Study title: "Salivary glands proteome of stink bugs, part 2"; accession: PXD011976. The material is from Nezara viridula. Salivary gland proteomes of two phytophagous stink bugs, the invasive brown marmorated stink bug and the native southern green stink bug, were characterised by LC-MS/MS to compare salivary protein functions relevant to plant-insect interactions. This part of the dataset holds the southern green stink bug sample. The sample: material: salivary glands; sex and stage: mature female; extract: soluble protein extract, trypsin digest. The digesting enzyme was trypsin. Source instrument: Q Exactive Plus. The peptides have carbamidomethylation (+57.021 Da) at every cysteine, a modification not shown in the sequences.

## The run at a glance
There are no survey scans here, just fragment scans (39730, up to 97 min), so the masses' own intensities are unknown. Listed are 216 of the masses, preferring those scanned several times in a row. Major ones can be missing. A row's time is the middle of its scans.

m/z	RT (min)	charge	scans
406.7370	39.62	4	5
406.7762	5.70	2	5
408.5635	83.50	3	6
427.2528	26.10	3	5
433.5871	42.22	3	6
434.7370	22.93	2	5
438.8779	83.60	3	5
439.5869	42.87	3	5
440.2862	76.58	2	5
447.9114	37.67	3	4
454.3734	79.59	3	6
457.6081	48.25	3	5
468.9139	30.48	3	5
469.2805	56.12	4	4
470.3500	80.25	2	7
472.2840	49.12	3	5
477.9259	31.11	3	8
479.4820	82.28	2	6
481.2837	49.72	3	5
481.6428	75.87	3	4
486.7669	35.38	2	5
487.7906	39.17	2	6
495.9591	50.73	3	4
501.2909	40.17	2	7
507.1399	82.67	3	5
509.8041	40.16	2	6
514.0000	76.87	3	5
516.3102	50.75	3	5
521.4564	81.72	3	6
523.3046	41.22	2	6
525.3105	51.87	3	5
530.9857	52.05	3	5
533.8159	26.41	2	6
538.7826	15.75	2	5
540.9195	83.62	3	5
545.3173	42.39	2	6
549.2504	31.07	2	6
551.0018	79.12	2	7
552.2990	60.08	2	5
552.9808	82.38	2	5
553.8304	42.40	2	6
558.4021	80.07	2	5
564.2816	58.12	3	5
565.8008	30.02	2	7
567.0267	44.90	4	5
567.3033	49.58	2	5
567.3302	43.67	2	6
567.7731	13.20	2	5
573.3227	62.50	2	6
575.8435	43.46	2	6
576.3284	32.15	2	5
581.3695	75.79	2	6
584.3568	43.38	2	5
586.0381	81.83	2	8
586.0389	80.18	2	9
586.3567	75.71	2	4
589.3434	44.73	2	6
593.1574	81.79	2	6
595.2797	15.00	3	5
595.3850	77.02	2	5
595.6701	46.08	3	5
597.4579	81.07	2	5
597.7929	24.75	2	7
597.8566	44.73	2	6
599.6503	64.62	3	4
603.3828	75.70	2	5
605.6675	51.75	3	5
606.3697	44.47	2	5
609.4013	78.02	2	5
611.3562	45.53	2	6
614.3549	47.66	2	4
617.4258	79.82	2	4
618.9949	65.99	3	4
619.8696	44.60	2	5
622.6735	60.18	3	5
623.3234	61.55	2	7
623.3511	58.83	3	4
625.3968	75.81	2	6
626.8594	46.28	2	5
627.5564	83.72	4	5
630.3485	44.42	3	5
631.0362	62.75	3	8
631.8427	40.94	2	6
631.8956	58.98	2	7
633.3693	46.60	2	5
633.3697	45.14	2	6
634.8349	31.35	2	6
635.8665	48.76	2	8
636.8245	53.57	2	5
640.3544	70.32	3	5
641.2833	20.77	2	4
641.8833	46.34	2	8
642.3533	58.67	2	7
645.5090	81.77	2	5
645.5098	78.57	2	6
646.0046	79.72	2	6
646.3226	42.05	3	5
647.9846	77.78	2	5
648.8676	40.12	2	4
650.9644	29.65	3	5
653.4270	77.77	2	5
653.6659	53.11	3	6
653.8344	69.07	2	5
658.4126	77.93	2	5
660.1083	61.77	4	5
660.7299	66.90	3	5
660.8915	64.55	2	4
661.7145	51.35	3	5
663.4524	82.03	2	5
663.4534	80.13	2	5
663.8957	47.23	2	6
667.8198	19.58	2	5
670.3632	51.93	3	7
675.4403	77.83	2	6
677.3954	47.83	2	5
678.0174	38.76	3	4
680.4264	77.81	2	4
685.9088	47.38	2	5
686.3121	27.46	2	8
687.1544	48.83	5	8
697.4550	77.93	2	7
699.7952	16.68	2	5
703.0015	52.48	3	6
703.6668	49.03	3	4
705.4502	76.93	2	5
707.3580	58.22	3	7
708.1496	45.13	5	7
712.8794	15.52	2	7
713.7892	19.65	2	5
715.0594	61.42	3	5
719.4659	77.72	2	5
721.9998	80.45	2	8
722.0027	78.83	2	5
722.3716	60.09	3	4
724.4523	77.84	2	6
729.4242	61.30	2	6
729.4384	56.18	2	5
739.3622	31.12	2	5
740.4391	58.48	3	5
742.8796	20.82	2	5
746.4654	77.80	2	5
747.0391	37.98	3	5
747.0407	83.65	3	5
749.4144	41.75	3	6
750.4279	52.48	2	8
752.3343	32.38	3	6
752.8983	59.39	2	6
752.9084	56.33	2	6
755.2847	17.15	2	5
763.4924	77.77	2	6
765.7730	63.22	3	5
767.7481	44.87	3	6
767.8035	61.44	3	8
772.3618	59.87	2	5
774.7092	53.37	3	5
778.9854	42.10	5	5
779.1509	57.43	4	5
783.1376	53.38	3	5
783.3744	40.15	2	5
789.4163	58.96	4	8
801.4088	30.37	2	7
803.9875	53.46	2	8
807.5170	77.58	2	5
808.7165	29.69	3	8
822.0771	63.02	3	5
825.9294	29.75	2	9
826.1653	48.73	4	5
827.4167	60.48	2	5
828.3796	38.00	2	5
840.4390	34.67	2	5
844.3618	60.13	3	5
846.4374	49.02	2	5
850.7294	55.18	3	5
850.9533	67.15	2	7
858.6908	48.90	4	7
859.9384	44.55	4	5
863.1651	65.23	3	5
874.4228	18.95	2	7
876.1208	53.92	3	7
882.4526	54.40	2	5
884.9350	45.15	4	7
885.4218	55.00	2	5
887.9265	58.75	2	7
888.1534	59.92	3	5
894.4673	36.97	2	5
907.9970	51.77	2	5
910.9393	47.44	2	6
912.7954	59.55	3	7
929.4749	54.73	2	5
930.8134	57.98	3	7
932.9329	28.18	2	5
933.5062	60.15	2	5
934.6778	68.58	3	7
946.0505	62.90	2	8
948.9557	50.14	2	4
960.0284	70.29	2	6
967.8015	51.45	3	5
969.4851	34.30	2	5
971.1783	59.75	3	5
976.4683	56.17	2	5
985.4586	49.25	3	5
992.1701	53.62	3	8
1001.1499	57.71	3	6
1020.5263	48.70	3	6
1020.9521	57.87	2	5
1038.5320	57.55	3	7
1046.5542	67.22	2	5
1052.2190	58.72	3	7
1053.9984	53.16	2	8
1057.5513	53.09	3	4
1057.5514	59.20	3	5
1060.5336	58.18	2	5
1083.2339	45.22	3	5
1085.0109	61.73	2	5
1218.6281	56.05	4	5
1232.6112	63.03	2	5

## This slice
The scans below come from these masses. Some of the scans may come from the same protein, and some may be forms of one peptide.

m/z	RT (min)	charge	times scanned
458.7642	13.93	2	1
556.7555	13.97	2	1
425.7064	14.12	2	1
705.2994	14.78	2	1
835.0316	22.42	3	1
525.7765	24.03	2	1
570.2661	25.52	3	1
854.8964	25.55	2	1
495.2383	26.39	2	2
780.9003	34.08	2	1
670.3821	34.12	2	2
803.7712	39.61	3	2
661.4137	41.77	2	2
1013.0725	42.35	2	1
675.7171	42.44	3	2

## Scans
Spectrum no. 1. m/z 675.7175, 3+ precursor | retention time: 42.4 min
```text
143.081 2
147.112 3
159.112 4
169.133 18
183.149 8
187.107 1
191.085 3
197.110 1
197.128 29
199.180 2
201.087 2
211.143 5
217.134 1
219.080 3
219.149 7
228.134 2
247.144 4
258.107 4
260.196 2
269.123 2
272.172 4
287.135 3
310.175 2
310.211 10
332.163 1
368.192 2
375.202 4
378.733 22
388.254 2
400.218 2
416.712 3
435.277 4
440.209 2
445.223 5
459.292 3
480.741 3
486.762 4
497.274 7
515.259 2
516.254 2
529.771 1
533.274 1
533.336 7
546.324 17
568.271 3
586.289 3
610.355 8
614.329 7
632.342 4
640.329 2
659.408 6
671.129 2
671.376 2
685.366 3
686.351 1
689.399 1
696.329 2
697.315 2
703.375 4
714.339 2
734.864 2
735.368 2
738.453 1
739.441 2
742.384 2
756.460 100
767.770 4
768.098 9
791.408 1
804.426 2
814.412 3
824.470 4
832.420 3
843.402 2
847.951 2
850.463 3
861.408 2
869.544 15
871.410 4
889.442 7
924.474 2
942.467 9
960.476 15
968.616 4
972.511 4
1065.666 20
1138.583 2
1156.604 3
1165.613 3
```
Candidate: FVQGTVAEGAPVIPISAQLK
Probability: 99%
From: protein-synthesizing GTPase (NEZAVI_LOCUS170, A0A9P0GYX7)
Peak identities:
m/z 147.11: y1
m/z 169.13: internal PV-CO
m/z 183.15: internal IP-CO
m/z 197.13: internal PV
m/z 201.09: internal AE
m/z 211.14: internal IP
m/z 219.15: a2
m/z 228.13: internal VQ
m/z 247.14: b2
m/z 258.11: internal AEG
m/z 260.20: y2
m/z 269.12: internal QGT-H2O
m/z 287.14: internal QGT
m/z 310.21: internal PVI
m/z 375.20: b3
m/z 378.73: y7(2+)
m/z 388.25: y3
m/z 400.22: internal ISAQ
m/z 435.28: y8(2+)
m/z 459.29: y4
m/z 497.27: internal PISAQ
m/z 515.26: b5-H2O
m/z 533.27: b5
m/z 533.34: y10(2+)
m/z 546.32: y5
m/z 610.36: internal PISAQL
m/z 614.33: b6-H2O
m/z 632.34: b6
m/z 659.41: y6
m/z 685.37: b7-H2O
m/z 686.35: b7-NH3
m/z 703.38: b7
m/z 738.45: y7-H2O
m/z 756.46: y7
m/z 804.43: a8
m/z 814.41: b8-H2O
m/z 832.42: b8
m/z 869.54: y8
m/z 889.44: b9
m/z 942.47: b10-H2O
m/z 960.48: b10
m/z 968.62: y9
m/z 1065.67: y10
m/z 1138.58: b12-H2O
m/z 1156.60: b12

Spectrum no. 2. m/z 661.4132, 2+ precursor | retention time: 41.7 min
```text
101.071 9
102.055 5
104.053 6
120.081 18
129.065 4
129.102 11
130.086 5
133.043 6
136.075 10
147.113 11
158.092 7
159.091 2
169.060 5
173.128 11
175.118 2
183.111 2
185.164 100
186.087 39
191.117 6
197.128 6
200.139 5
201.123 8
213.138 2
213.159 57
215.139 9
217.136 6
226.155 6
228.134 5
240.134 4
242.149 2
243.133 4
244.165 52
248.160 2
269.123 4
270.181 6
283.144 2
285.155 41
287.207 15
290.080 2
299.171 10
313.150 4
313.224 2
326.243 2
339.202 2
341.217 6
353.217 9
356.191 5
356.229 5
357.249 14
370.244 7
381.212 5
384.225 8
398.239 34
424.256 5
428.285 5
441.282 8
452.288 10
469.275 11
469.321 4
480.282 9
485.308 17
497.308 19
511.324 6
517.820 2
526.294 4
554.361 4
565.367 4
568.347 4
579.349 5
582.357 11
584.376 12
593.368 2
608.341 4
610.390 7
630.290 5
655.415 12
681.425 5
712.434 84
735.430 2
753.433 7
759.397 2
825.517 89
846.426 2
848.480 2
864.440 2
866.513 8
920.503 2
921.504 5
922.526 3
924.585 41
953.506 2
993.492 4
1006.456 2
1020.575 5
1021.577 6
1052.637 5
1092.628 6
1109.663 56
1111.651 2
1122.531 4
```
Candidate: LVGQVLGAVGALPK
Probability: 99%
From: protein-synthesizing GTPase (NEZAVI_LOCUS170, A0A9P0GYX7)
Peak identities:
m/z 101.07: immonium Q
m/z 129.07: internal GA
m/z 129.10: y1-H2O
m/z 130.09: y1-NH3
m/z 147.11: y1
m/z 158.09: internal GQ-CO
m/z 185.16: a2
m/z 186.09: internal GQ
m/z 200.14: internal QV-CO
m/z 213.16: b2
m/z 226.16: y2-H2O
m/z 228.13: internal QV
m/z 242.15: internal LGA
m/z 244.17: y2
m/z 270.18: b3
m/z 285.16: internal VGQ
m/z 299.17: internal AVGA
m/z 339.20: internal GALP
m/z 341.22: internal QVL
m/z 357.25: y3
m/z 370.24: a4
m/z 381.21: b4-NH3
m/z 384.23: internal VGQV
m/z 398.24: b4
m/z 428.29: y4
m/z 480.28: b5-NH3
m/z 485.31: y5
m/z 497.31: b5
m/z 584.38: y6
m/z 593.37: b6-NH3
m/z 610.39: b6
m/z 655.42: y7
m/z 712.43: y8
m/z 825.52: y9
m/z 924.59: y10
m/z 1052.64: y11
m/z 1092.63: y12-NH3
m/z 1109.66: y12

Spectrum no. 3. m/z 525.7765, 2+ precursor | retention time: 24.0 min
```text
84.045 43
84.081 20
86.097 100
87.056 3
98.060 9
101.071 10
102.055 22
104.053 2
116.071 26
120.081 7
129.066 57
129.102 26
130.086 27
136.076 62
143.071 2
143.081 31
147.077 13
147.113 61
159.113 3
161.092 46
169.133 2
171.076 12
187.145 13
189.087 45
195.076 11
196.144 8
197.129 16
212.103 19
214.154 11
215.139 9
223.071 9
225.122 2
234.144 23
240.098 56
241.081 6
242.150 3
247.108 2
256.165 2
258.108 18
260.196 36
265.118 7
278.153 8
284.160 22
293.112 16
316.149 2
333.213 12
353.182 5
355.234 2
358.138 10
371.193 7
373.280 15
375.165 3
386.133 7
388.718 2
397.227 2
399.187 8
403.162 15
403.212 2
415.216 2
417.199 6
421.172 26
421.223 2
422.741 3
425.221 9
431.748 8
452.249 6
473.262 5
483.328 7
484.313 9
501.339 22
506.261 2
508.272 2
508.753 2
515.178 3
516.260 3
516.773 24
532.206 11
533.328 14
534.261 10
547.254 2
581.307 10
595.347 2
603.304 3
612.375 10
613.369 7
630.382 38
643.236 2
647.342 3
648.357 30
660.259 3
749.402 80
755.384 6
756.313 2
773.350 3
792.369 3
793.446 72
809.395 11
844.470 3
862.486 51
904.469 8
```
Candidate: EQYEQILK
Probability: 99%
From: protein-synthesizing GTPase (NEZAVI_LOCUS170, A0A9P0GYX7)
Peak identities:
m/z 84.05: immonium E-H2O
m/z 84.08: immonium K-NH3
m/z 86.10: immonium L/I
m/z 101.07: immonium Q
m/z 102.06: a1
m/z 129.10: y1-H2O
m/z 130.09: y1-NH3
m/z 136.08: immonium Y
m/z 147.11: y1
m/z 214.15: internal QI-CO
m/z 240.10: b2-H2O
m/z 241.08: b2-NH3
m/z 242.15: internal QI
m/z 258.11: b2
m/z 260.20: y2
m/z 265.12: internal YE-CO
m/z 293.11: internal YE
m/z 353.18: internal EQI-H2O
m/z 355.23: internal QIL
m/z 371.19: internal EQI
m/z 373.28: y3
m/z 397.23: y6(2+)
m/z 403.16: b3-H2O
m/z 421.17: b3
m/z 452.25: y7-H2O(2+)
m/z 483.33: y4-H2O
m/z 484.31: y4-NH3
m/z 501.34: y4
m/z 516.77: p-H2O(2+)
m/z 532.21: b4-H2O
m/z 612.38: y5-H2O
m/z 630.38: y5
m/z 660.26: b5-H2O
m/z 773.35: b6-H2O
m/z 793.45: y6
m/z 904.47: y7-NH3

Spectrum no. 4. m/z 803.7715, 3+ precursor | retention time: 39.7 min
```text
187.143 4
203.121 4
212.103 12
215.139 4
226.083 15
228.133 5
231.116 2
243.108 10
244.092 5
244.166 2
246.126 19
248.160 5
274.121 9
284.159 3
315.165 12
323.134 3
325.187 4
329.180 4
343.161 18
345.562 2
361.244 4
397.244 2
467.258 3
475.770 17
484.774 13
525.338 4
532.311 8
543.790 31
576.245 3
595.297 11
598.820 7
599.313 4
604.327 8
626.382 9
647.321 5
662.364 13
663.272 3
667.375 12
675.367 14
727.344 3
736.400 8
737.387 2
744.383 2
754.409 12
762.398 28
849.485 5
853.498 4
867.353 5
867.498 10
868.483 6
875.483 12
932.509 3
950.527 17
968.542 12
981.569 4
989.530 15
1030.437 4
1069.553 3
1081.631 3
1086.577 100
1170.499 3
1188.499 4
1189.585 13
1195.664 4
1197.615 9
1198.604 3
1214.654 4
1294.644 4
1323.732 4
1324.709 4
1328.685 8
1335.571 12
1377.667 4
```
Candidate: [+42.0106]-SNVKPVSITLNQPNLSAQDLTK
Probability: 99%
From: protein-synthesizing GTPase (NEZAVI_LOCUS170, A0A9P0GYX7)
Peak identities:
m/z 187.14: internal IT-CO
m/z 212.10: internal PN
m/z 215.14: internal IT
m/z 226.08: b2-H2O
m/z 228.13: internal LN
m/z 243.11: internal NQ
m/z 244.09: b2
m/z 248.16: y2
m/z 284.16: internal PVS
m/z 315.17: a3
m/z 325.19: b6-H2O(2+)
m/z 329.18: y6-H2O(2+)
m/z 343.16: b3
m/z 361.24: y3
m/z 397.24: internal PVSI
m/z 475.77: b9-H2O(2+)
m/z 484.77: b9(2+)
m/z 532.31: b10-H2O(2+)
m/z 543.79: y10(2+)
m/z 598.82: y11-H2O(2+)
m/z 599.31: y11-NH3(2+)
m/z 604.33: y5
m/z 662.36: b12(2+)
m/z 667.38: b6
m/z 675.37: y6
m/z 736.40: b7-H2O
m/z 737.39: b7-NH3
m/z 744.38: y7-H2O
m/z 754.41: b7
m/z 762.40: y7
m/z 849.49: b8-H2O
m/z 867.50: b8
m/z 875.48: y8
m/z 950.53: b9-H2O
m/z 968.54: b9
m/z 989.53: y9
m/z 1069.55: y10-NH3
m/z 1081.63: b10
m/z 1086.58: y10
m/z 1195.66: b11
m/z 1197.62: y11-NH3
m/z 1214.65: y11
m/z 1323.73: b12
m/z 1328.69: y12

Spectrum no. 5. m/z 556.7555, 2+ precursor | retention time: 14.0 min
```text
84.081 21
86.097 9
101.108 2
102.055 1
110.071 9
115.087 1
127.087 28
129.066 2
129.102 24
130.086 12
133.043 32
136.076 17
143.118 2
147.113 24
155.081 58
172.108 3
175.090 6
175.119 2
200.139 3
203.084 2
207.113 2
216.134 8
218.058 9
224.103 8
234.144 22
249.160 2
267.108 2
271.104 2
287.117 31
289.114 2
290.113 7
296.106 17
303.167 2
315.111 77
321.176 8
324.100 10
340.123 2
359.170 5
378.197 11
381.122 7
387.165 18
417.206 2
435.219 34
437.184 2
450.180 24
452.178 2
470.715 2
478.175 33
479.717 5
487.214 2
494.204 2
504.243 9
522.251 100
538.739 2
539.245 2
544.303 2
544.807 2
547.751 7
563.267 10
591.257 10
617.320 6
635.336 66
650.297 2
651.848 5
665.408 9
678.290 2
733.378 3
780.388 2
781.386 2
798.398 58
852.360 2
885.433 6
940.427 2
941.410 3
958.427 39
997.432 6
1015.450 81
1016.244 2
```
Candidate: PGCYISGGSSK
Probability: 99%
From: protein-synthesizing GTPase (NEZAVI_LOCUS170, A0A9P0GYX7)
Peak identities:
m/z 84.08: immonium K-NH3
m/z 86.10: immonium L/I
m/z 101.11: immonium K
m/z 127.09: a2
m/z 129.10: y1-H2O
m/z 130.09: y1-NH3
m/z 133.04: immonium C(cam)
m/z 136.08: immonium Y
m/z 147.11: y1
m/z 155.08: b2
m/z 216.13: y2-H2O
m/z 218.06: internal GC
m/z 234.14: y2
m/z 287.12: a3
m/z 289.11: internal SGGS
m/z 296.11: internal CY-CO
m/z 303.17: y3-H2O
m/z 315.11: b3
m/z 321.18: y3
m/z 324.10: internal CY
m/z 378.20: y4
m/z 381.12: internal GCY
m/z 417.21: y5-H2O
m/z 435.22: y5
m/z 437.18: internal CYI
m/z 450.18: a4
m/z 470.72: y9-H2O(2+)
m/z 478.18: b4
m/z 479.72: y9(2+)
m/z 494.20: internal GCYI
m/z 504.24: y6-H2O
m/z 522.25: y6
m/z 547.75: p-H2O(2+)
m/z 563.27: a5
m/z 591.26: b5
m/z 617.32: y7-H2O
m/z 635.34: y7
m/z 650.30: a6
m/z 678.29: b6
m/z 780.39: y8-H2O
m/z 798.40: y8
m/z 941.41: y9-NH3
m/z 958.43: y9
m/z 997.43: y10-H2O
m/z 1015.45: y10

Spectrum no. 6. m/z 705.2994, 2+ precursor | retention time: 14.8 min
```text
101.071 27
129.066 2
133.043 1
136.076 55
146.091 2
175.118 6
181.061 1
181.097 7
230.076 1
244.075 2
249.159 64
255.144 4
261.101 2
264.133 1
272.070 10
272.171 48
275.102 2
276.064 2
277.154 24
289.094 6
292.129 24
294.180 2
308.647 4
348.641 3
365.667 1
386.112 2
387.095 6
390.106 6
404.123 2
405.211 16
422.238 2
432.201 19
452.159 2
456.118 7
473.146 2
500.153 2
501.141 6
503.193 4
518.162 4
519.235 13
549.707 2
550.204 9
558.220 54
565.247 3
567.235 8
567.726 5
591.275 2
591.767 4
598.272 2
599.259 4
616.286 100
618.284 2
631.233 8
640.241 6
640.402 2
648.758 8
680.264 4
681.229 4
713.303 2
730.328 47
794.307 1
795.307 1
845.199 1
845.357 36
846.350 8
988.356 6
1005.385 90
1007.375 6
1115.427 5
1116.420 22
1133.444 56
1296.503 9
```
Candidate: IYQCDNPSCPR
Probability: 99%
From: protein-synthesizing GTPase (NEZAVI_LOCUS170, A0A9P0GYX7)
Peak identities:
m/z 101.07: immonium Q
m/z 133.04: immonium C(cam)
m/z 136.08: immonium Y
m/z 175.12: y1
m/z 230.08: internal DN
m/z 249.16: a2
m/z 255.14: y2-NH3
m/z 261.10: internal QC-CO
m/z 264.13: internal YQ-CO
m/z 272.17: y2
m/z 276.06: internal CD
m/z 277.15: b2
m/z 289.09: internal QC
m/z 292.13: internal YQ
m/z 308.65: y5(2+)
m/z 365.67: y6(2+)
m/z 390.11: internal CDN
m/z 404.12: internal QCD
m/z 405.21: b3
m/z 432.20: y3
m/z 452.16: internal YQC
m/z 503.19: y8(2+)
m/z 518.16: internal QCDN
m/z 519.24: y4
m/z 558.22: y9-H2O(2+)
m/z 565.25: b4
m/z 598.27: y5-H2O
m/z 599.26: y5-NH3
m/z 616.29: y5
m/z 640.24: y10-NH3(2+)
m/z 648.76: y10(2+)
m/z 680.26: b5
m/z 713.30: y6-NH3
m/z 730.33: y6
m/z 794.31: b6
m/z 845.36: y7
m/z 988.36: y8-NH3
m/z 1005.39: y8
m/z 1115.43: y9-H2O
m/z 1116.42: y9-NH3
m/z 1133.44: y9
m/z 1296.50: y10

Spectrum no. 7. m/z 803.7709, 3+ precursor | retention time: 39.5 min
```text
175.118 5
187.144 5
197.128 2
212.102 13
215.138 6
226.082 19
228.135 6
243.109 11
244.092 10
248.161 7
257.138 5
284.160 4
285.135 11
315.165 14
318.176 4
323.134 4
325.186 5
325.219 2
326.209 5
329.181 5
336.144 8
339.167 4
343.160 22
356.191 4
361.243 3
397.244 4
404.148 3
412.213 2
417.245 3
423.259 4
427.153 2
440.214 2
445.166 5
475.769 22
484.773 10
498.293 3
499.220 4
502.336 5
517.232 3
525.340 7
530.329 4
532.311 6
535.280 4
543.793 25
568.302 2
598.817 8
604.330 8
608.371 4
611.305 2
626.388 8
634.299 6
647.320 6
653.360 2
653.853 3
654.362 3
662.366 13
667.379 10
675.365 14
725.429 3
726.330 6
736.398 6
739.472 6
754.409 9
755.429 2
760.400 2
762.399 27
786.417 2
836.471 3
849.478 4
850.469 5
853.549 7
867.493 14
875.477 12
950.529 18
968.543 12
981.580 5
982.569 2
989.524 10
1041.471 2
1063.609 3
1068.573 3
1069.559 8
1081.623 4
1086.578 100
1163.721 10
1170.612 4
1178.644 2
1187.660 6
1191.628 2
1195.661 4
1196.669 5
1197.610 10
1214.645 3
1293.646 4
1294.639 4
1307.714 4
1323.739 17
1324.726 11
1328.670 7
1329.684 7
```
Same precursor as scan 4 and at about the same time. Shared peaks include that scan's y6, y7, y8, y9, y10, y10(2+), y11 and y12.
Candidate: [+42.0106]-SNVKPVSITLNQPNLSAQDLTK
Probability: 99%
From: protein-synthesizing GTPase (NEZAVI_LOCUS170, A0A9P0GYX7)
Peak identities:
m/z 187.14: internal IT-CO
m/z 197.13: internal PV
m/z 212.10: internal PN
m/z 215.14: internal IT
m/z 226.08: b2-H2O
m/z 228.14: internal LN
m/z 243.11: internal NQ
m/z 244.09: b2
m/z 248.16: y2
m/z 284.16: internal PVS
m/z 315.17: a3
m/z 325.19: b6-H2O(2+)
m/z 329.18: y6-H2O(2+)
m/z 343.16: b3
m/z 356.19: internal LNQ
m/z 361.24: y3
m/z 397.24: internal PVSI
m/z 475.77: b9-H2O(2+)
m/z 484.77: b9(2+)
m/z 498.29: internal PVSIT
m/z 532.31: b10-H2O(2+)
m/z 535.28: y10-NH3(2+)
m/z 543.79: y10(2+)
m/z 568.30: b5
m/z 598.82: y11-H2O(2+)
m/z 604.33: y5
m/z 653.36: b12-H2O(2+)
m/z 653.85: b12-NH3(2+)
m/z 662.37: b12(2+)
m/z 667.38: b6
m/z 675.37: y6
m/z 736.40: b7-H2O
m/z 754.41: b7
m/z 762.40: y7
m/z 849.48: b8-H2O
m/z 850.47: b8-NH3
m/z 867.49: b8
m/z 875.48: y8
m/z 950.53: b9-H2O
m/z 968.54: b9
m/z 989.52: y9
m/z 1063.61: b10-H2O
m/z 1068.57: y10-H2O
m/z 1069.56: y10-NH3
m/z 1081.62: b10
m/z 1086.58: y10
m/z 1178.64: b11-NH3
m/z 1195.66: b11
m/z 1196.67: b11 iso1
m/z 1197.61: y11-NH3
m/z 1214.65: y11
m/z 1328.67: y12
m/z 1329.68: y12 iso1

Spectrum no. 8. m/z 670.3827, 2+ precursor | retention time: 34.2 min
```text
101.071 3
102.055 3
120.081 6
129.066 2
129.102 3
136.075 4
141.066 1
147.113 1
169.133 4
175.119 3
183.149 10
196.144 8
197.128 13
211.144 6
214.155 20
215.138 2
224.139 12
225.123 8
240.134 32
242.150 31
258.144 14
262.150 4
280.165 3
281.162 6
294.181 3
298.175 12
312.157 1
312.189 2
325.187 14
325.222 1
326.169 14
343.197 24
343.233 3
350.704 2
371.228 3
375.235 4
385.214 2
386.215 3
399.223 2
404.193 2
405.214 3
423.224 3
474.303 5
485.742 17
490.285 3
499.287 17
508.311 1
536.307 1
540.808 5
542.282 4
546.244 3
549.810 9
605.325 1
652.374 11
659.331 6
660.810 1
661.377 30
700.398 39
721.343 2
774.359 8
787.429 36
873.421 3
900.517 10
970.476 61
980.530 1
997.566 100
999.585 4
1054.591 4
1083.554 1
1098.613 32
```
Candidate: QLTPLSPEVISR
Probability: 99%
From: protein-synthesizing GTPase (NEZAVI_LOCUS170, A0A9P0GYX7)
Peak identities:
m/z 101.07: a1
m/z 102.06: immonium E
m/z 175.12: y1
m/z 183.15: internal PL-CO
m/z 197.13: internal LT-H2O
m/z 211.14: internal PL
m/z 214.16: a2
m/z 215.14: internal LT
m/z 224.14: b2-H2O
m/z 225.12: b2-NH3
m/z 242.15: b2
m/z 262.15: y2
m/z 280.17: internal PLS-H2O
m/z 294.18: internal LTP-H2O
m/z 298.18: internal PLS
m/z 312.19: internal LTP
m/z 325.19: b3-H2O
m/z 326.17: b3-NH3
m/z 343.20: b3
m/z 350.70: y6(2+)
m/z 375.24: y3
m/z 385.21: y7-H2O(2+)
m/z 399.22: internal TPLS
m/z 423.22: b4-NH3
m/z 474.30: y4
m/z 490.29: y9-H2O(2+)
m/z 499.29: y9(2+)
m/z 536.31: b5-NH3
m/z 540.81: y10-H2O(2+)
m/z 549.81: y10(2+)
m/z 661.38: p-H2O(2+)
m/z 700.40: y6
m/z 787.43: y7
m/z 900.52: y8
m/z 997.57: y9
m/z 1098.61: y10
Likely interfering peptide: GTVIPVDICPGGR, 2+, precursor 670.85. Ions: b3 258.14, b4 371.23, y4 386.22, y5 546.24, y6 659.33, y7 774.36, y8 873.42, y9 970.48, y10 1083.55

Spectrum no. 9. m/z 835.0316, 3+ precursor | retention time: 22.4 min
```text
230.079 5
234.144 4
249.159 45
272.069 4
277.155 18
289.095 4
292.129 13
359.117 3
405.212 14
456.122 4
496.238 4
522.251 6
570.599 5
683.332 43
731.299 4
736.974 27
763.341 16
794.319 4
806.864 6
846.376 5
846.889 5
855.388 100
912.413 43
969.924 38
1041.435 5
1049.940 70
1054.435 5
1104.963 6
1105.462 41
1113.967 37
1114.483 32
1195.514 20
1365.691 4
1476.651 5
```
Compared with scan 6, this peptide measures about 1093.49 Da heavier. The peaks in common include that scan's b2, b3 and b6. Moved by the same mass, divided by the ion's charge: scan 6's y5(2+) to 855.39 (y16(2+) here), y6(2+) to 912.41 (y17(2+) here), y8(2+) to 1049.94 (y19(2+) here).
Candidate: IYQCDNPSCPRPGCYISGGSSK
Probability: 99%
From: protein-synthesizing GTPase (NEZAVI_LOCUS170, A0A9P0GYX7)
Peak identities:
m/z 230.08: internal DN
m/z 234.14: y2
m/z 249.16: a2
m/z 277.16: b2
m/z 289.10: internal QC
m/z 292.13: internal YQ
m/z 405.21: b3
m/z 522.25: y6
m/z 683.33: y13(2+)
m/z 763.34: y14(2+)
m/z 794.32: b6
m/z 806.86: y15(2+)
m/z 846.38: y16-H2O(2+)
m/z 855.39: y16(2+)
m/z 912.41: y17(2+)
m/z 969.92: y18(2+)
m/z 1041.44: y19-NH3(2+)
m/z 1049.94: y19(2+)
m/z 1054.44: b18-H2O(2+)
m/z 1104.96: y20-H2O(2+)
m/z 1105.46: y20-NH3(2+)
m/z 1113.97: y20(2+)

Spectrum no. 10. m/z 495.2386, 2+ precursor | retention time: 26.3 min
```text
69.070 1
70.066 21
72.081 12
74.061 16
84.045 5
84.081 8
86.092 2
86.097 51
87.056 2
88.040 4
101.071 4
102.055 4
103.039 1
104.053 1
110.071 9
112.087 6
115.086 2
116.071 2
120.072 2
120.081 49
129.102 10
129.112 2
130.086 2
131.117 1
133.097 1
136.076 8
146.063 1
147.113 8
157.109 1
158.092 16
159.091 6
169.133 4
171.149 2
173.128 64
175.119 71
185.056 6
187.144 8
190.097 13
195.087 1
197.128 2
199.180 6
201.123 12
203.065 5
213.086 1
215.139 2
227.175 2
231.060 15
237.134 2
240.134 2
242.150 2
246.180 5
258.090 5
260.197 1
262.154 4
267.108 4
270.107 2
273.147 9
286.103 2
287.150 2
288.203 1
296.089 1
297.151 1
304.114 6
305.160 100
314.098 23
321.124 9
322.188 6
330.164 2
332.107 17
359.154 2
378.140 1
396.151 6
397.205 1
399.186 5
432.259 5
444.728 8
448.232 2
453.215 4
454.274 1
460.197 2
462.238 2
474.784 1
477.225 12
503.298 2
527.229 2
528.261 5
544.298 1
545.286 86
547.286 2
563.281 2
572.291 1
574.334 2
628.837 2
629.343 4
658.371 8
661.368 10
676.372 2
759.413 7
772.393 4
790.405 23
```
Candidate: DDTLPCLR
Probability: 99%
From: protein-synthesizing GTPase (NEZAVI_LOCUS170, A0A9P0GYX7)
Peak identities:
m/z 70.07: immonium P
m/z 74.06: immonium T
m/z 86.10: immonium L/I
m/z 88.04: a1
m/z 112.09: immonium R-NH3
m/z 129.11: immonium R
m/z 157.11: y1-H2O
m/z 158.09: y1-NH3
m/z 175.12: y1
m/z 203.07: a2
m/z 231.06: b2
m/z 273.15: y4(2+)
m/z 288.20: y2
m/z 304.11: a3
m/z 314.10: b3-H2O
m/z 330.16: internal DTL
m/z 332.11: b3
m/z 448.23: y3
m/z 528.26: y4-NH3
m/z 545.29: y4
m/z 658.37: y5
m/z 759.41: y6

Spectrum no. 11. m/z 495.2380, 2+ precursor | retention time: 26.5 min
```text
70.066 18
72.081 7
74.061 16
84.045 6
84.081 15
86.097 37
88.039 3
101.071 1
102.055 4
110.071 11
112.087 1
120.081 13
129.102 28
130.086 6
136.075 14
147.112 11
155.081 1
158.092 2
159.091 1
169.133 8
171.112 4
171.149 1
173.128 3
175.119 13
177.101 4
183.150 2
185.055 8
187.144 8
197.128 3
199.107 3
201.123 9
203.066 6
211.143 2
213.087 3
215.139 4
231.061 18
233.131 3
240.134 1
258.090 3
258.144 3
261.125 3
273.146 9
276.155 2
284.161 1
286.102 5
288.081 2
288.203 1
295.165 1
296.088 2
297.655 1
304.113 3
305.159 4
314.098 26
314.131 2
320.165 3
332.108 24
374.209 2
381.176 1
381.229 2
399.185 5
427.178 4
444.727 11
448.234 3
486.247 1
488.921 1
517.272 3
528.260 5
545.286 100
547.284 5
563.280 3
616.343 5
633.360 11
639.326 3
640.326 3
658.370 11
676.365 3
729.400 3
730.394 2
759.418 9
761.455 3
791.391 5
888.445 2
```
Same precursor as scan 10 and at about the same time. Recurring here: that scan's b3, y1, y2, y3, y4, y4(2+), y5 and y6.
Candidate: DDTLPCLR
Probability: 99%
From: protein-synthesizing GTPase (NEZAVI_LOCUS170, A0A9P0GYX7)
Peak identities:
m/z 70.07: immonium P
m/z 74.06: immonium T
m/z 86.10: immonium L/I
m/z 88.04: a1
m/z 112.09: immonium R-NH3
m/z 158.09: y1-NH3
m/z 175.12: y1
m/z 183.15: internal LP-CO
m/z 187.14: internal TL-CO
m/z 197.13: internal TL-H2O
m/z 203.07: a2
m/z 211.14: internal LP
m/z 215.14: internal TL
m/z 231.06: b2
m/z 258.09: internal PC
m/z 273.15: y4(2+)
m/z 288.20: y2
m/z 304.11: a3
m/z 314.10: b3-H2O
m/z 332.11: b3
m/z 427.18: b4-H2O
m/z 448.23: y3
m/z 528.26: y4-NH3
m/z 545.29: y4
m/z 658.37: y5
m/z 759.42: y6

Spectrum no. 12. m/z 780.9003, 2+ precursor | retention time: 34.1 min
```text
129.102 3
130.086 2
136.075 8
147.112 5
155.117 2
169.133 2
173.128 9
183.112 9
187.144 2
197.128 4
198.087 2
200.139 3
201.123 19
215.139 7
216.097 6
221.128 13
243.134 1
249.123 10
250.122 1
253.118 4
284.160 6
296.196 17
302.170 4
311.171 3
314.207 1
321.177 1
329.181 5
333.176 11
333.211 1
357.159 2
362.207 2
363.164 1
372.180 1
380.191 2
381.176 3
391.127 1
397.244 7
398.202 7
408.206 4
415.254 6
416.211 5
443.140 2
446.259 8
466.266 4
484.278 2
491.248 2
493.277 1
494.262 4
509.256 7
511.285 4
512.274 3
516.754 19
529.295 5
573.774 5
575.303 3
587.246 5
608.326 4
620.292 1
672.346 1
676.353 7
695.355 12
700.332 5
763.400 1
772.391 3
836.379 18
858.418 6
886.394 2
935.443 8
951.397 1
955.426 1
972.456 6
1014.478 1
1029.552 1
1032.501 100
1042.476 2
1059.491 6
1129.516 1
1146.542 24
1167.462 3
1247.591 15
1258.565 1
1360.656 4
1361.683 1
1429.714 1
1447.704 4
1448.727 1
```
Candidate: ISLTNPVCTEIGEK
Probability: 99%
From: protein-synthesizing GTPase (NEZAVI_LOCUS170, A0A9P0GYX7)
Peak identities:
m/z 129.10: y1-H2O
m/z 130.09: y1-NH3
m/z 147.11: y1
m/z 169.13: internal PV-CO
m/z 173.13: a2
m/z 183.11: b2-H2O
m/z 187.14: internal LT-CO
m/z 197.13: internal PV
m/z 198.09: internal TN-H2O
m/z 201.12: b2
m/z 215.14: internal LT
m/z 216.10: internal TN
m/z 243.13: internal EI
m/z 284.16: internal SLT-H2O
m/z 296.20: b3-H2O
m/z 302.17: internal SLT
m/z 311.17: internal NPV
m/z 314.21: b3
m/z 329.18: internal LTN
m/z 333.18: y3
m/z 357.16: internal PVC
m/z 391.13: internal CTE
m/z 397.24: b4-H2O
m/z 415.25: b4
m/z 416.21: internal SLTN
m/z 446.26: y4
m/z 511.29: b5-H2O
m/z 512.27: b5-NH3
m/z 516.75: y9(2+)
m/z 529.30: b5
m/z 573.77: y10(2+)
m/z 575.30: y5
m/z 587.25: internal PVCTE
m/z 676.35: y6
m/z 700.33: internal PVCTEI
m/z 772.39: p-NH3(2+)
m/z 836.38: y7
m/z 935.44: y8
m/z 1032.50: y9
m/z 1129.52: y10-NH3
m/z 1146.54: y10
m/z 1247.59: y11
m/z 1447.70: y13

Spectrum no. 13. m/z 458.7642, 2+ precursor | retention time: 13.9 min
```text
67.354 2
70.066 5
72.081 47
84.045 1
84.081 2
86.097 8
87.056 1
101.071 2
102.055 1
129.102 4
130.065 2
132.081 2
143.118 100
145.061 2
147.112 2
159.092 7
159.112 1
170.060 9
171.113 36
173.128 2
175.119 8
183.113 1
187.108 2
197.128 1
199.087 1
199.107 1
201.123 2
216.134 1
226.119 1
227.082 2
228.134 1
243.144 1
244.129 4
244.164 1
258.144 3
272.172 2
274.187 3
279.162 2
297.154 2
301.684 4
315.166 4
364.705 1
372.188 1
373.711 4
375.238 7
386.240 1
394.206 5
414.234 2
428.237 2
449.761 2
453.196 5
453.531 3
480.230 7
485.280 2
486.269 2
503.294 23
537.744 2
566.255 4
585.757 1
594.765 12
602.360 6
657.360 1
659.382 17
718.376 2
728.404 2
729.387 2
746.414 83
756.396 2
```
Candidate: AVSGVQTVR
Probability: 99%
From: protein-synthesizing GTPase (NEZAVI_LOCUS170, A0A9P0GYX7)
Peak identities:
m/z 72.08: immonium V
m/z 84.05: immonium Q-NH3
m/z 101.07: immonium Q
m/z 143.12: a2
m/z 145.06: internal SG
m/z 159.11: internal VS-CO
m/z 171.11: b2
m/z 173.13: internal TV-CO
m/z 175.12: y1
m/z 183.11: internal TV-H2O
m/z 187.11: internal VS
m/z 201.12: internal TV
m/z 226.12: internal VSG-H2O
m/z 228.13: internal VQ
m/z 243.14: y4-H2O(2+)
m/z 244.13: internal VSG
m/z 258.14: b3
m/z 274.19: y2
m/z 297.15: b4-H2O
m/z 301.68: y5(2+)
m/z 315.17: b4
m/z 364.71: y7-H2O(2+)
m/z 372.19: internal SGVQ
m/z 373.71: y7(2+)
m/z 375.24: y3
m/z 386.24: a5
m/z 414.23: b5
m/z 449.76: p-H2O(2+)
m/z 485.28: y4-H2O
m/z 486.27: y4-NH3
m/z 503.29: y4
m/z 602.36: y5
m/z 659.38: y6
m/z 728.40: y7-H2O
m/z 729.39: y7-NH3
m/z 746.41: y7

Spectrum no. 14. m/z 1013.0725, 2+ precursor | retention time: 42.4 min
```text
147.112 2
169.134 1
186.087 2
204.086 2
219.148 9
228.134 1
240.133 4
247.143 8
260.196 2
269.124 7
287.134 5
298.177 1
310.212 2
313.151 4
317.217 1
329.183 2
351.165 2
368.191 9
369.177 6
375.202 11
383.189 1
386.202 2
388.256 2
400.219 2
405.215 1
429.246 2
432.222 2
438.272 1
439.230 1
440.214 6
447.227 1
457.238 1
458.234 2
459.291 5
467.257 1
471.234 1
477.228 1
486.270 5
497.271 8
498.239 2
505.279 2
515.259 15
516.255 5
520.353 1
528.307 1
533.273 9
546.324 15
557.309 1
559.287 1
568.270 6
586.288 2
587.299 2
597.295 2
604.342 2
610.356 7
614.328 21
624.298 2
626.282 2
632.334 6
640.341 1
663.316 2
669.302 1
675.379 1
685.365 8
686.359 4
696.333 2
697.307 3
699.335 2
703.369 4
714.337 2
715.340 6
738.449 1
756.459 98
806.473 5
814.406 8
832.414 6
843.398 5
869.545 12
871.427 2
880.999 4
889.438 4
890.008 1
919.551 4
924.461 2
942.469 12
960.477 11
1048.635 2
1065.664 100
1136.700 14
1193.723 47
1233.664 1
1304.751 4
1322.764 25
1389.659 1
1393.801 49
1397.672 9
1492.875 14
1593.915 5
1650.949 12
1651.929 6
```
Same neutral mass as scan 1, at another charge and at about the same time. The peaks in common include scan 1's y1, y2, y3, y4, y5, y7, y8 and y10.
Candidate: FVQGTVAEGAPVIPISAQLK
Probability: 99%
From: protein-synthesizing GTPase (NEZAVI_LOCUS170, A0A9P0GYX7)
Peak identities:
m/z 147.11: y1
m/z 186.09: internal QG
m/z 219.15: a2
m/z 228.13: internal VQ
m/z 247.14: b2
m/z 260.20: y2
m/z 269.12: internal QGT-H2O
m/z 287.13: internal QGT
m/z 298.18: internal PIS
m/z 310.21: internal PVI
m/z 329.18: internal GTVA
m/z 375.20: b3
m/z 386.20: internal VQGT
m/z 388.26: y3
m/z 400.22: internal ISAQ
m/z 432.22: b4
m/z 459.29: y4
m/z 497.27: internal PISAQ
m/z 505.28: a5
m/z 515.26: b5-H2O
m/z 528.31: y5-H2O
m/z 533.27: b5
m/z 546.32: y5
m/z 604.34: a6
m/z 610.36: internal PISAQL
m/z 614.33: b6-H2O
m/z 632.33: b6
m/z 675.38: a7
m/z 685.37: b7-H2O
m/z 703.37: b7
m/z 738.45: y7-H2O
m/z 756.46: y7
m/z 814.41: b8-H2O
m/z 832.41: b8
m/z 869.55: y8
m/z 871.43: b9-H2O
m/z 881.00: y18-H2O(2+)
m/z 889.44: b9
m/z 890.01: y18(2+)
m/z 942.47: b10-H2O
m/z 960.48: b10
m/z 1048.64: y10-NH3
m/z 1065.66: y10
m/z 1136.70: y11
m/z 1193.72: y12
m/z 1304.75: y13-H2O
m/z 1322.76: y13
m/z 1393.80: y14
m/z 1492.88: y15
m/z 1593.92: y16
m/z 1650.95: y17

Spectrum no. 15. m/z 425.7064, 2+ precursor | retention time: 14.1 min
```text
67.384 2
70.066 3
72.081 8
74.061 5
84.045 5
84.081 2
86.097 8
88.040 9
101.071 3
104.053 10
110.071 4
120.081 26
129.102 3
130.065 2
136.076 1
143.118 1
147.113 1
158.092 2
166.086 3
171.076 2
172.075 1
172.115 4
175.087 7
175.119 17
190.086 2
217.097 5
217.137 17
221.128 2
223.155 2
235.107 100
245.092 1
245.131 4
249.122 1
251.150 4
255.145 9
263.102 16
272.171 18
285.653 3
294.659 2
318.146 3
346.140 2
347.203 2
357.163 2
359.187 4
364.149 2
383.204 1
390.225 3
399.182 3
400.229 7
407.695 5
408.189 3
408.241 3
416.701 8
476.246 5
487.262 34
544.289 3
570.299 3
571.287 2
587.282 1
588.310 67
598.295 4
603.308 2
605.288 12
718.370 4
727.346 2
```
Candidate: DFTSQPR
Probability: 99%
From: protein-synthesizing GTPase (NEZAVI_LOCUS170, A0A9P0GYX7)
Peak identities:
m/z 70.07: immonium P
m/z 74.06: immonium T
m/z 84.05: immonium Q-NH3
m/z 88.04: a1
m/z 101.07: immonium Q
m/z 120.08: immonium F
m/z 158.09: y1-NH3
m/z 175.12: y1
m/z 221.13: internal FT-CO
m/z 235.11: a2
m/z 245.09: b2-H2O
m/z 249.12: internal FT
m/z 255.15: y2-NH3
m/z 263.10: b2
m/z 272.17: y2
m/z 285.65: y5-H2O(2+)
m/z 294.66: y5(2+)
m/z 346.14: b3-H2O
m/z 359.19: y6-H2O(2+)
m/z 364.15: b3
m/z 383.20: y3-NH3
m/z 400.23: y3
m/z 416.70: p-H2O(2+)
m/z 487.26: y4
m/z 570.30: y5-H2O
m/z 571.29: y5-NH3
m/z 588.31: y5

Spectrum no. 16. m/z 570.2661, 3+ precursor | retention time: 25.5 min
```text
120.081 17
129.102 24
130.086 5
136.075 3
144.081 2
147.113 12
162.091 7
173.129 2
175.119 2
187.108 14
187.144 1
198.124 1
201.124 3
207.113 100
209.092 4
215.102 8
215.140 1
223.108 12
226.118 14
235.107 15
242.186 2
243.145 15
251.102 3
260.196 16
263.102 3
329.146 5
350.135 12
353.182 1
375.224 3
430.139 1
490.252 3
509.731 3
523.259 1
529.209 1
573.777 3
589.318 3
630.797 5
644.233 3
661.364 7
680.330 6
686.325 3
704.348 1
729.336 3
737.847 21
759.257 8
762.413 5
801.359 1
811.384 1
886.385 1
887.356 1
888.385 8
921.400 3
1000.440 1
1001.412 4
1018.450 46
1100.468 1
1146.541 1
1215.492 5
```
Candidate: SFDVNKPGCDVDDLK
Probability: 99%
From: protein-synthesizing GTPase (NEZAVI_LOCUS170, A0A9P0GYX7)
Peak identities:
m/z 120.08: immonium F
m/z 129.10: y1-H2O
m/z 130.09: y1-NH3
m/z 147.11: y1
m/z 187.11: internal DV-CO
m/z 207.11: a2
m/z 215.10: internal DV
m/z 235.11: b2
m/z 242.19: y2-H2O
m/z 243.15: internal NK
m/z 260.20: y2
m/z 263.10: internal FD
m/z 329.15: internal DVN
m/z 350.14: b3
m/z 375.22: y3
m/z 430.14: internal PGCD
m/z 490.25: y4
m/z 509.73: y9(2+)
m/z 529.21: internal PGCDV
m/z 573.78: y10(2+)
m/z 589.32: y5
m/z 630.80: y11(2+)
m/z 644.23: internal PGCDVD
m/z 680.33: y12(2+)
m/z 704.35: y6
m/z 729.34: y13-NH3(2+)
m/z 737.85: y13(2+)
m/z 811.38: y14(2+)
m/z 921.40: y8
m/z 1000.44: y9-H2O
m/z 1018.45: y9
m/z 1146.54: y10

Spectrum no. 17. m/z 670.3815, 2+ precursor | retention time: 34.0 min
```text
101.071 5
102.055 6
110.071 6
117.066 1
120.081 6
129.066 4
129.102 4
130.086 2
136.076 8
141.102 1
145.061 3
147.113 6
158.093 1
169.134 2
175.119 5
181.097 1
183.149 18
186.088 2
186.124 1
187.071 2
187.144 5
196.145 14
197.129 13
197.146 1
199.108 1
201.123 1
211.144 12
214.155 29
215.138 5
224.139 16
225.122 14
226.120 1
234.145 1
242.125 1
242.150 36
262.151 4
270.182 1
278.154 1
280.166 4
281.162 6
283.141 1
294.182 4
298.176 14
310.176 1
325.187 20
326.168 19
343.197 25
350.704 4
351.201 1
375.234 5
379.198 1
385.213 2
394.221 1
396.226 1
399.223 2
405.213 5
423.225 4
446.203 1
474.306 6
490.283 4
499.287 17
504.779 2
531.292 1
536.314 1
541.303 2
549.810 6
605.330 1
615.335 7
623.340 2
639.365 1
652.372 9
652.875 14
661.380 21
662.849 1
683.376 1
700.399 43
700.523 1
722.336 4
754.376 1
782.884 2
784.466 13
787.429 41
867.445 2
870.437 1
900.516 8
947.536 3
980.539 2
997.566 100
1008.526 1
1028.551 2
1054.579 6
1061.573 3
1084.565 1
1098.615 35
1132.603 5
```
The same precursor as scan 8 and at about the same time. Recurring here: scan 8's y6, y6(2+), y7, y8, y9, y9(2+), y10 and y10(2+).
Candidate: QLTPLSPEVISR
Probability: 99%
From: protein-synthesizing GTPase (NEZAVI_LOCUS170, A0A9P0GYX7)
Peak identities:
m/z 101.07: a1
m/z 102.06: immonium E
m/z 158.09: y1-NH3
m/z 175.12: y1
m/z 181.10: internal TP-H2O
m/z 183.15: internal PL-CO
m/z 187.14: internal LT-CO
m/z 197.13: internal LT-H2O
m/z 199.11: internal TP
m/z 201.12: internal LS
m/z 211.14: internal PL
m/z 214.16: a2
m/z 215.14: internal LT
m/z 224.14: b2-H2O
m/z 225.12: b2-NH3
m/z 242.15: b2
m/z 262.15: y2
m/z 280.17: internal PLS-H2O
m/z 298.18: internal PLS
m/z 325.19: b3-H2O
m/z 326.17: b3-NH3
m/z 343.20: b3
m/z 350.70: y6(2+)
m/z 375.23: y3
m/z 385.21: y7-H2O(2+)
m/z 394.22: y7(2+)
m/z 399.22: internal TPLS
m/z 423.23: b4-NH3
m/z 474.31: y4
m/z 490.28: y9-H2O(2+)
m/z 499.29: y9(2+)
m/z 541.30: y10-NH3(2+)
m/z 549.81: y10(2+)
m/z 623.34: b6-NH3
m/z 661.38: p-H2O(2+)
m/z 683.38: y6-NH3
m/z 700.40: y6
m/z 787.43: y7
m/z 900.52: y8
m/z 980.54: y9-NH3
m/z 997.57: y9
m/z 1098.62: y10

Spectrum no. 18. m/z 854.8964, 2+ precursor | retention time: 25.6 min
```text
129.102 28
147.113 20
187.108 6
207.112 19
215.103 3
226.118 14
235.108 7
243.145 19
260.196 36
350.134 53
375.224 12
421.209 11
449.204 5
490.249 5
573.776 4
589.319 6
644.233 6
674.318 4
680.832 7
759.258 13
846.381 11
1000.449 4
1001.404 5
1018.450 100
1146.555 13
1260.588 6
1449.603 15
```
Same neutral mass as scan 16, at another charge and at about the same time. The peaks in common include scan 16's y1, y2, y3, y4, y5, y9, y10 and y10(2+).
Candidate: SFDVNKPGCDVDDLK
Probability: 99%
From: protein-synthesizing GTPase (NEZAVI_LOCUS170, A0A9P0GYX7)
Peak identities:
m/z 129.10: y1-H2O
m/z 147.11: y1
m/z 187.11: internal DV-CO
m/z 207.11: a2
m/z 215.10: internal DV
m/z 235.11: b2
m/z 243.15: internal NK
m/z 260.20: y2
m/z 350.13: b3
m/z 375.22: y3
m/z 421.21: a4
m/z 449.20: b4
m/z 490.25: y4
m/z 573.78: y10(2+)
m/z 589.32: y5
m/z 644.23: internal PGCDVD
m/z 674.32: b6-NH3
m/z 846.38: p-NH3(2+)
m/z 1000.45: y9-H2O
m/z 1018.45: y9
m/z 1146.56: y10
m/z 1260.59: y11
m/z 1449.60: b13

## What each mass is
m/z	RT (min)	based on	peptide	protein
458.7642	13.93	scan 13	AVSGVQTVR	protein-synthesizing GTPase (A0A9P0GYX7)
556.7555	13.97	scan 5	PGCYISGGSSK	protein-synthesizing GTPase (A0A9P0GYX7)
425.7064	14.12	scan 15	DFTSQPR	protein-synthesizing GTPase (A0A9P0GYX7)
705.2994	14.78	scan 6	IYQCDNPSCPR	protein-synthesizing GTPase (A0A9P0GYX7)
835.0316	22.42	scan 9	IYQCDNPSCPRPGCYISGGSSK	protein-synthesizing GTPase (A0A9P0GYX7)
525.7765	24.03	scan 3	EQYEQILK	protein-synthesizing GTPase (A0A9P0GYX7)
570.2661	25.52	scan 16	SFDVNKPGCDVDDLK	protein-synthesizing GTPase (A0A9P0GYX7)
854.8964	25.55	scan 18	SFDVNKPGCDVDDLK	protein-synthesizing GTPase (A0A9P0GYX7)
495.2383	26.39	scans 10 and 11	DDTLPCLR	protein-synthesizing GTPase (A0A9P0GYX7)
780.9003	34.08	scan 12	ISLTNPVCTEIGEK	protein-synthesizing GTPase (A0A9P0GYX7)
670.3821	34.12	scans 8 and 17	QLTPLSPEVISR	protein-synthesizing GTPase (A0A9P0GYX7)
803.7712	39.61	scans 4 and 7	[+42.0106]-SNVKPVSITLNQPNLSAQDLTK	protein-synthesizing GTPase (A0A9P0GYX7)
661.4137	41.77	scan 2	LVGQVLGAVGALPK	protein-synthesizing GTPase (A0A9P0GYX7)
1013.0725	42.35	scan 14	FVQGTVAEGAPVIPISAQLK	protein-synthesizing GTPase (A0A9P0GYX7)
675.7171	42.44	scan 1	FVQGTVAEGAPVIPISAQLK	protein-synthesizing GTPase (A0A9P0GYX7)

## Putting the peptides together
- Scans 1, 2, 3, 4, 5, 6, 7, 8, 9, 10, 11, 12, 13, 14, 15, 16, 17 and 18: 13 peptides of protein-synthesizing GTPase (NEZAVI_LOCUS170, A0A9P0GYX7). These scans cover residues 2-23, 28-39, 61-69, 89-118, 203-230, 250-256, 262-276, 354-367 and 428-441 of its 471 residues.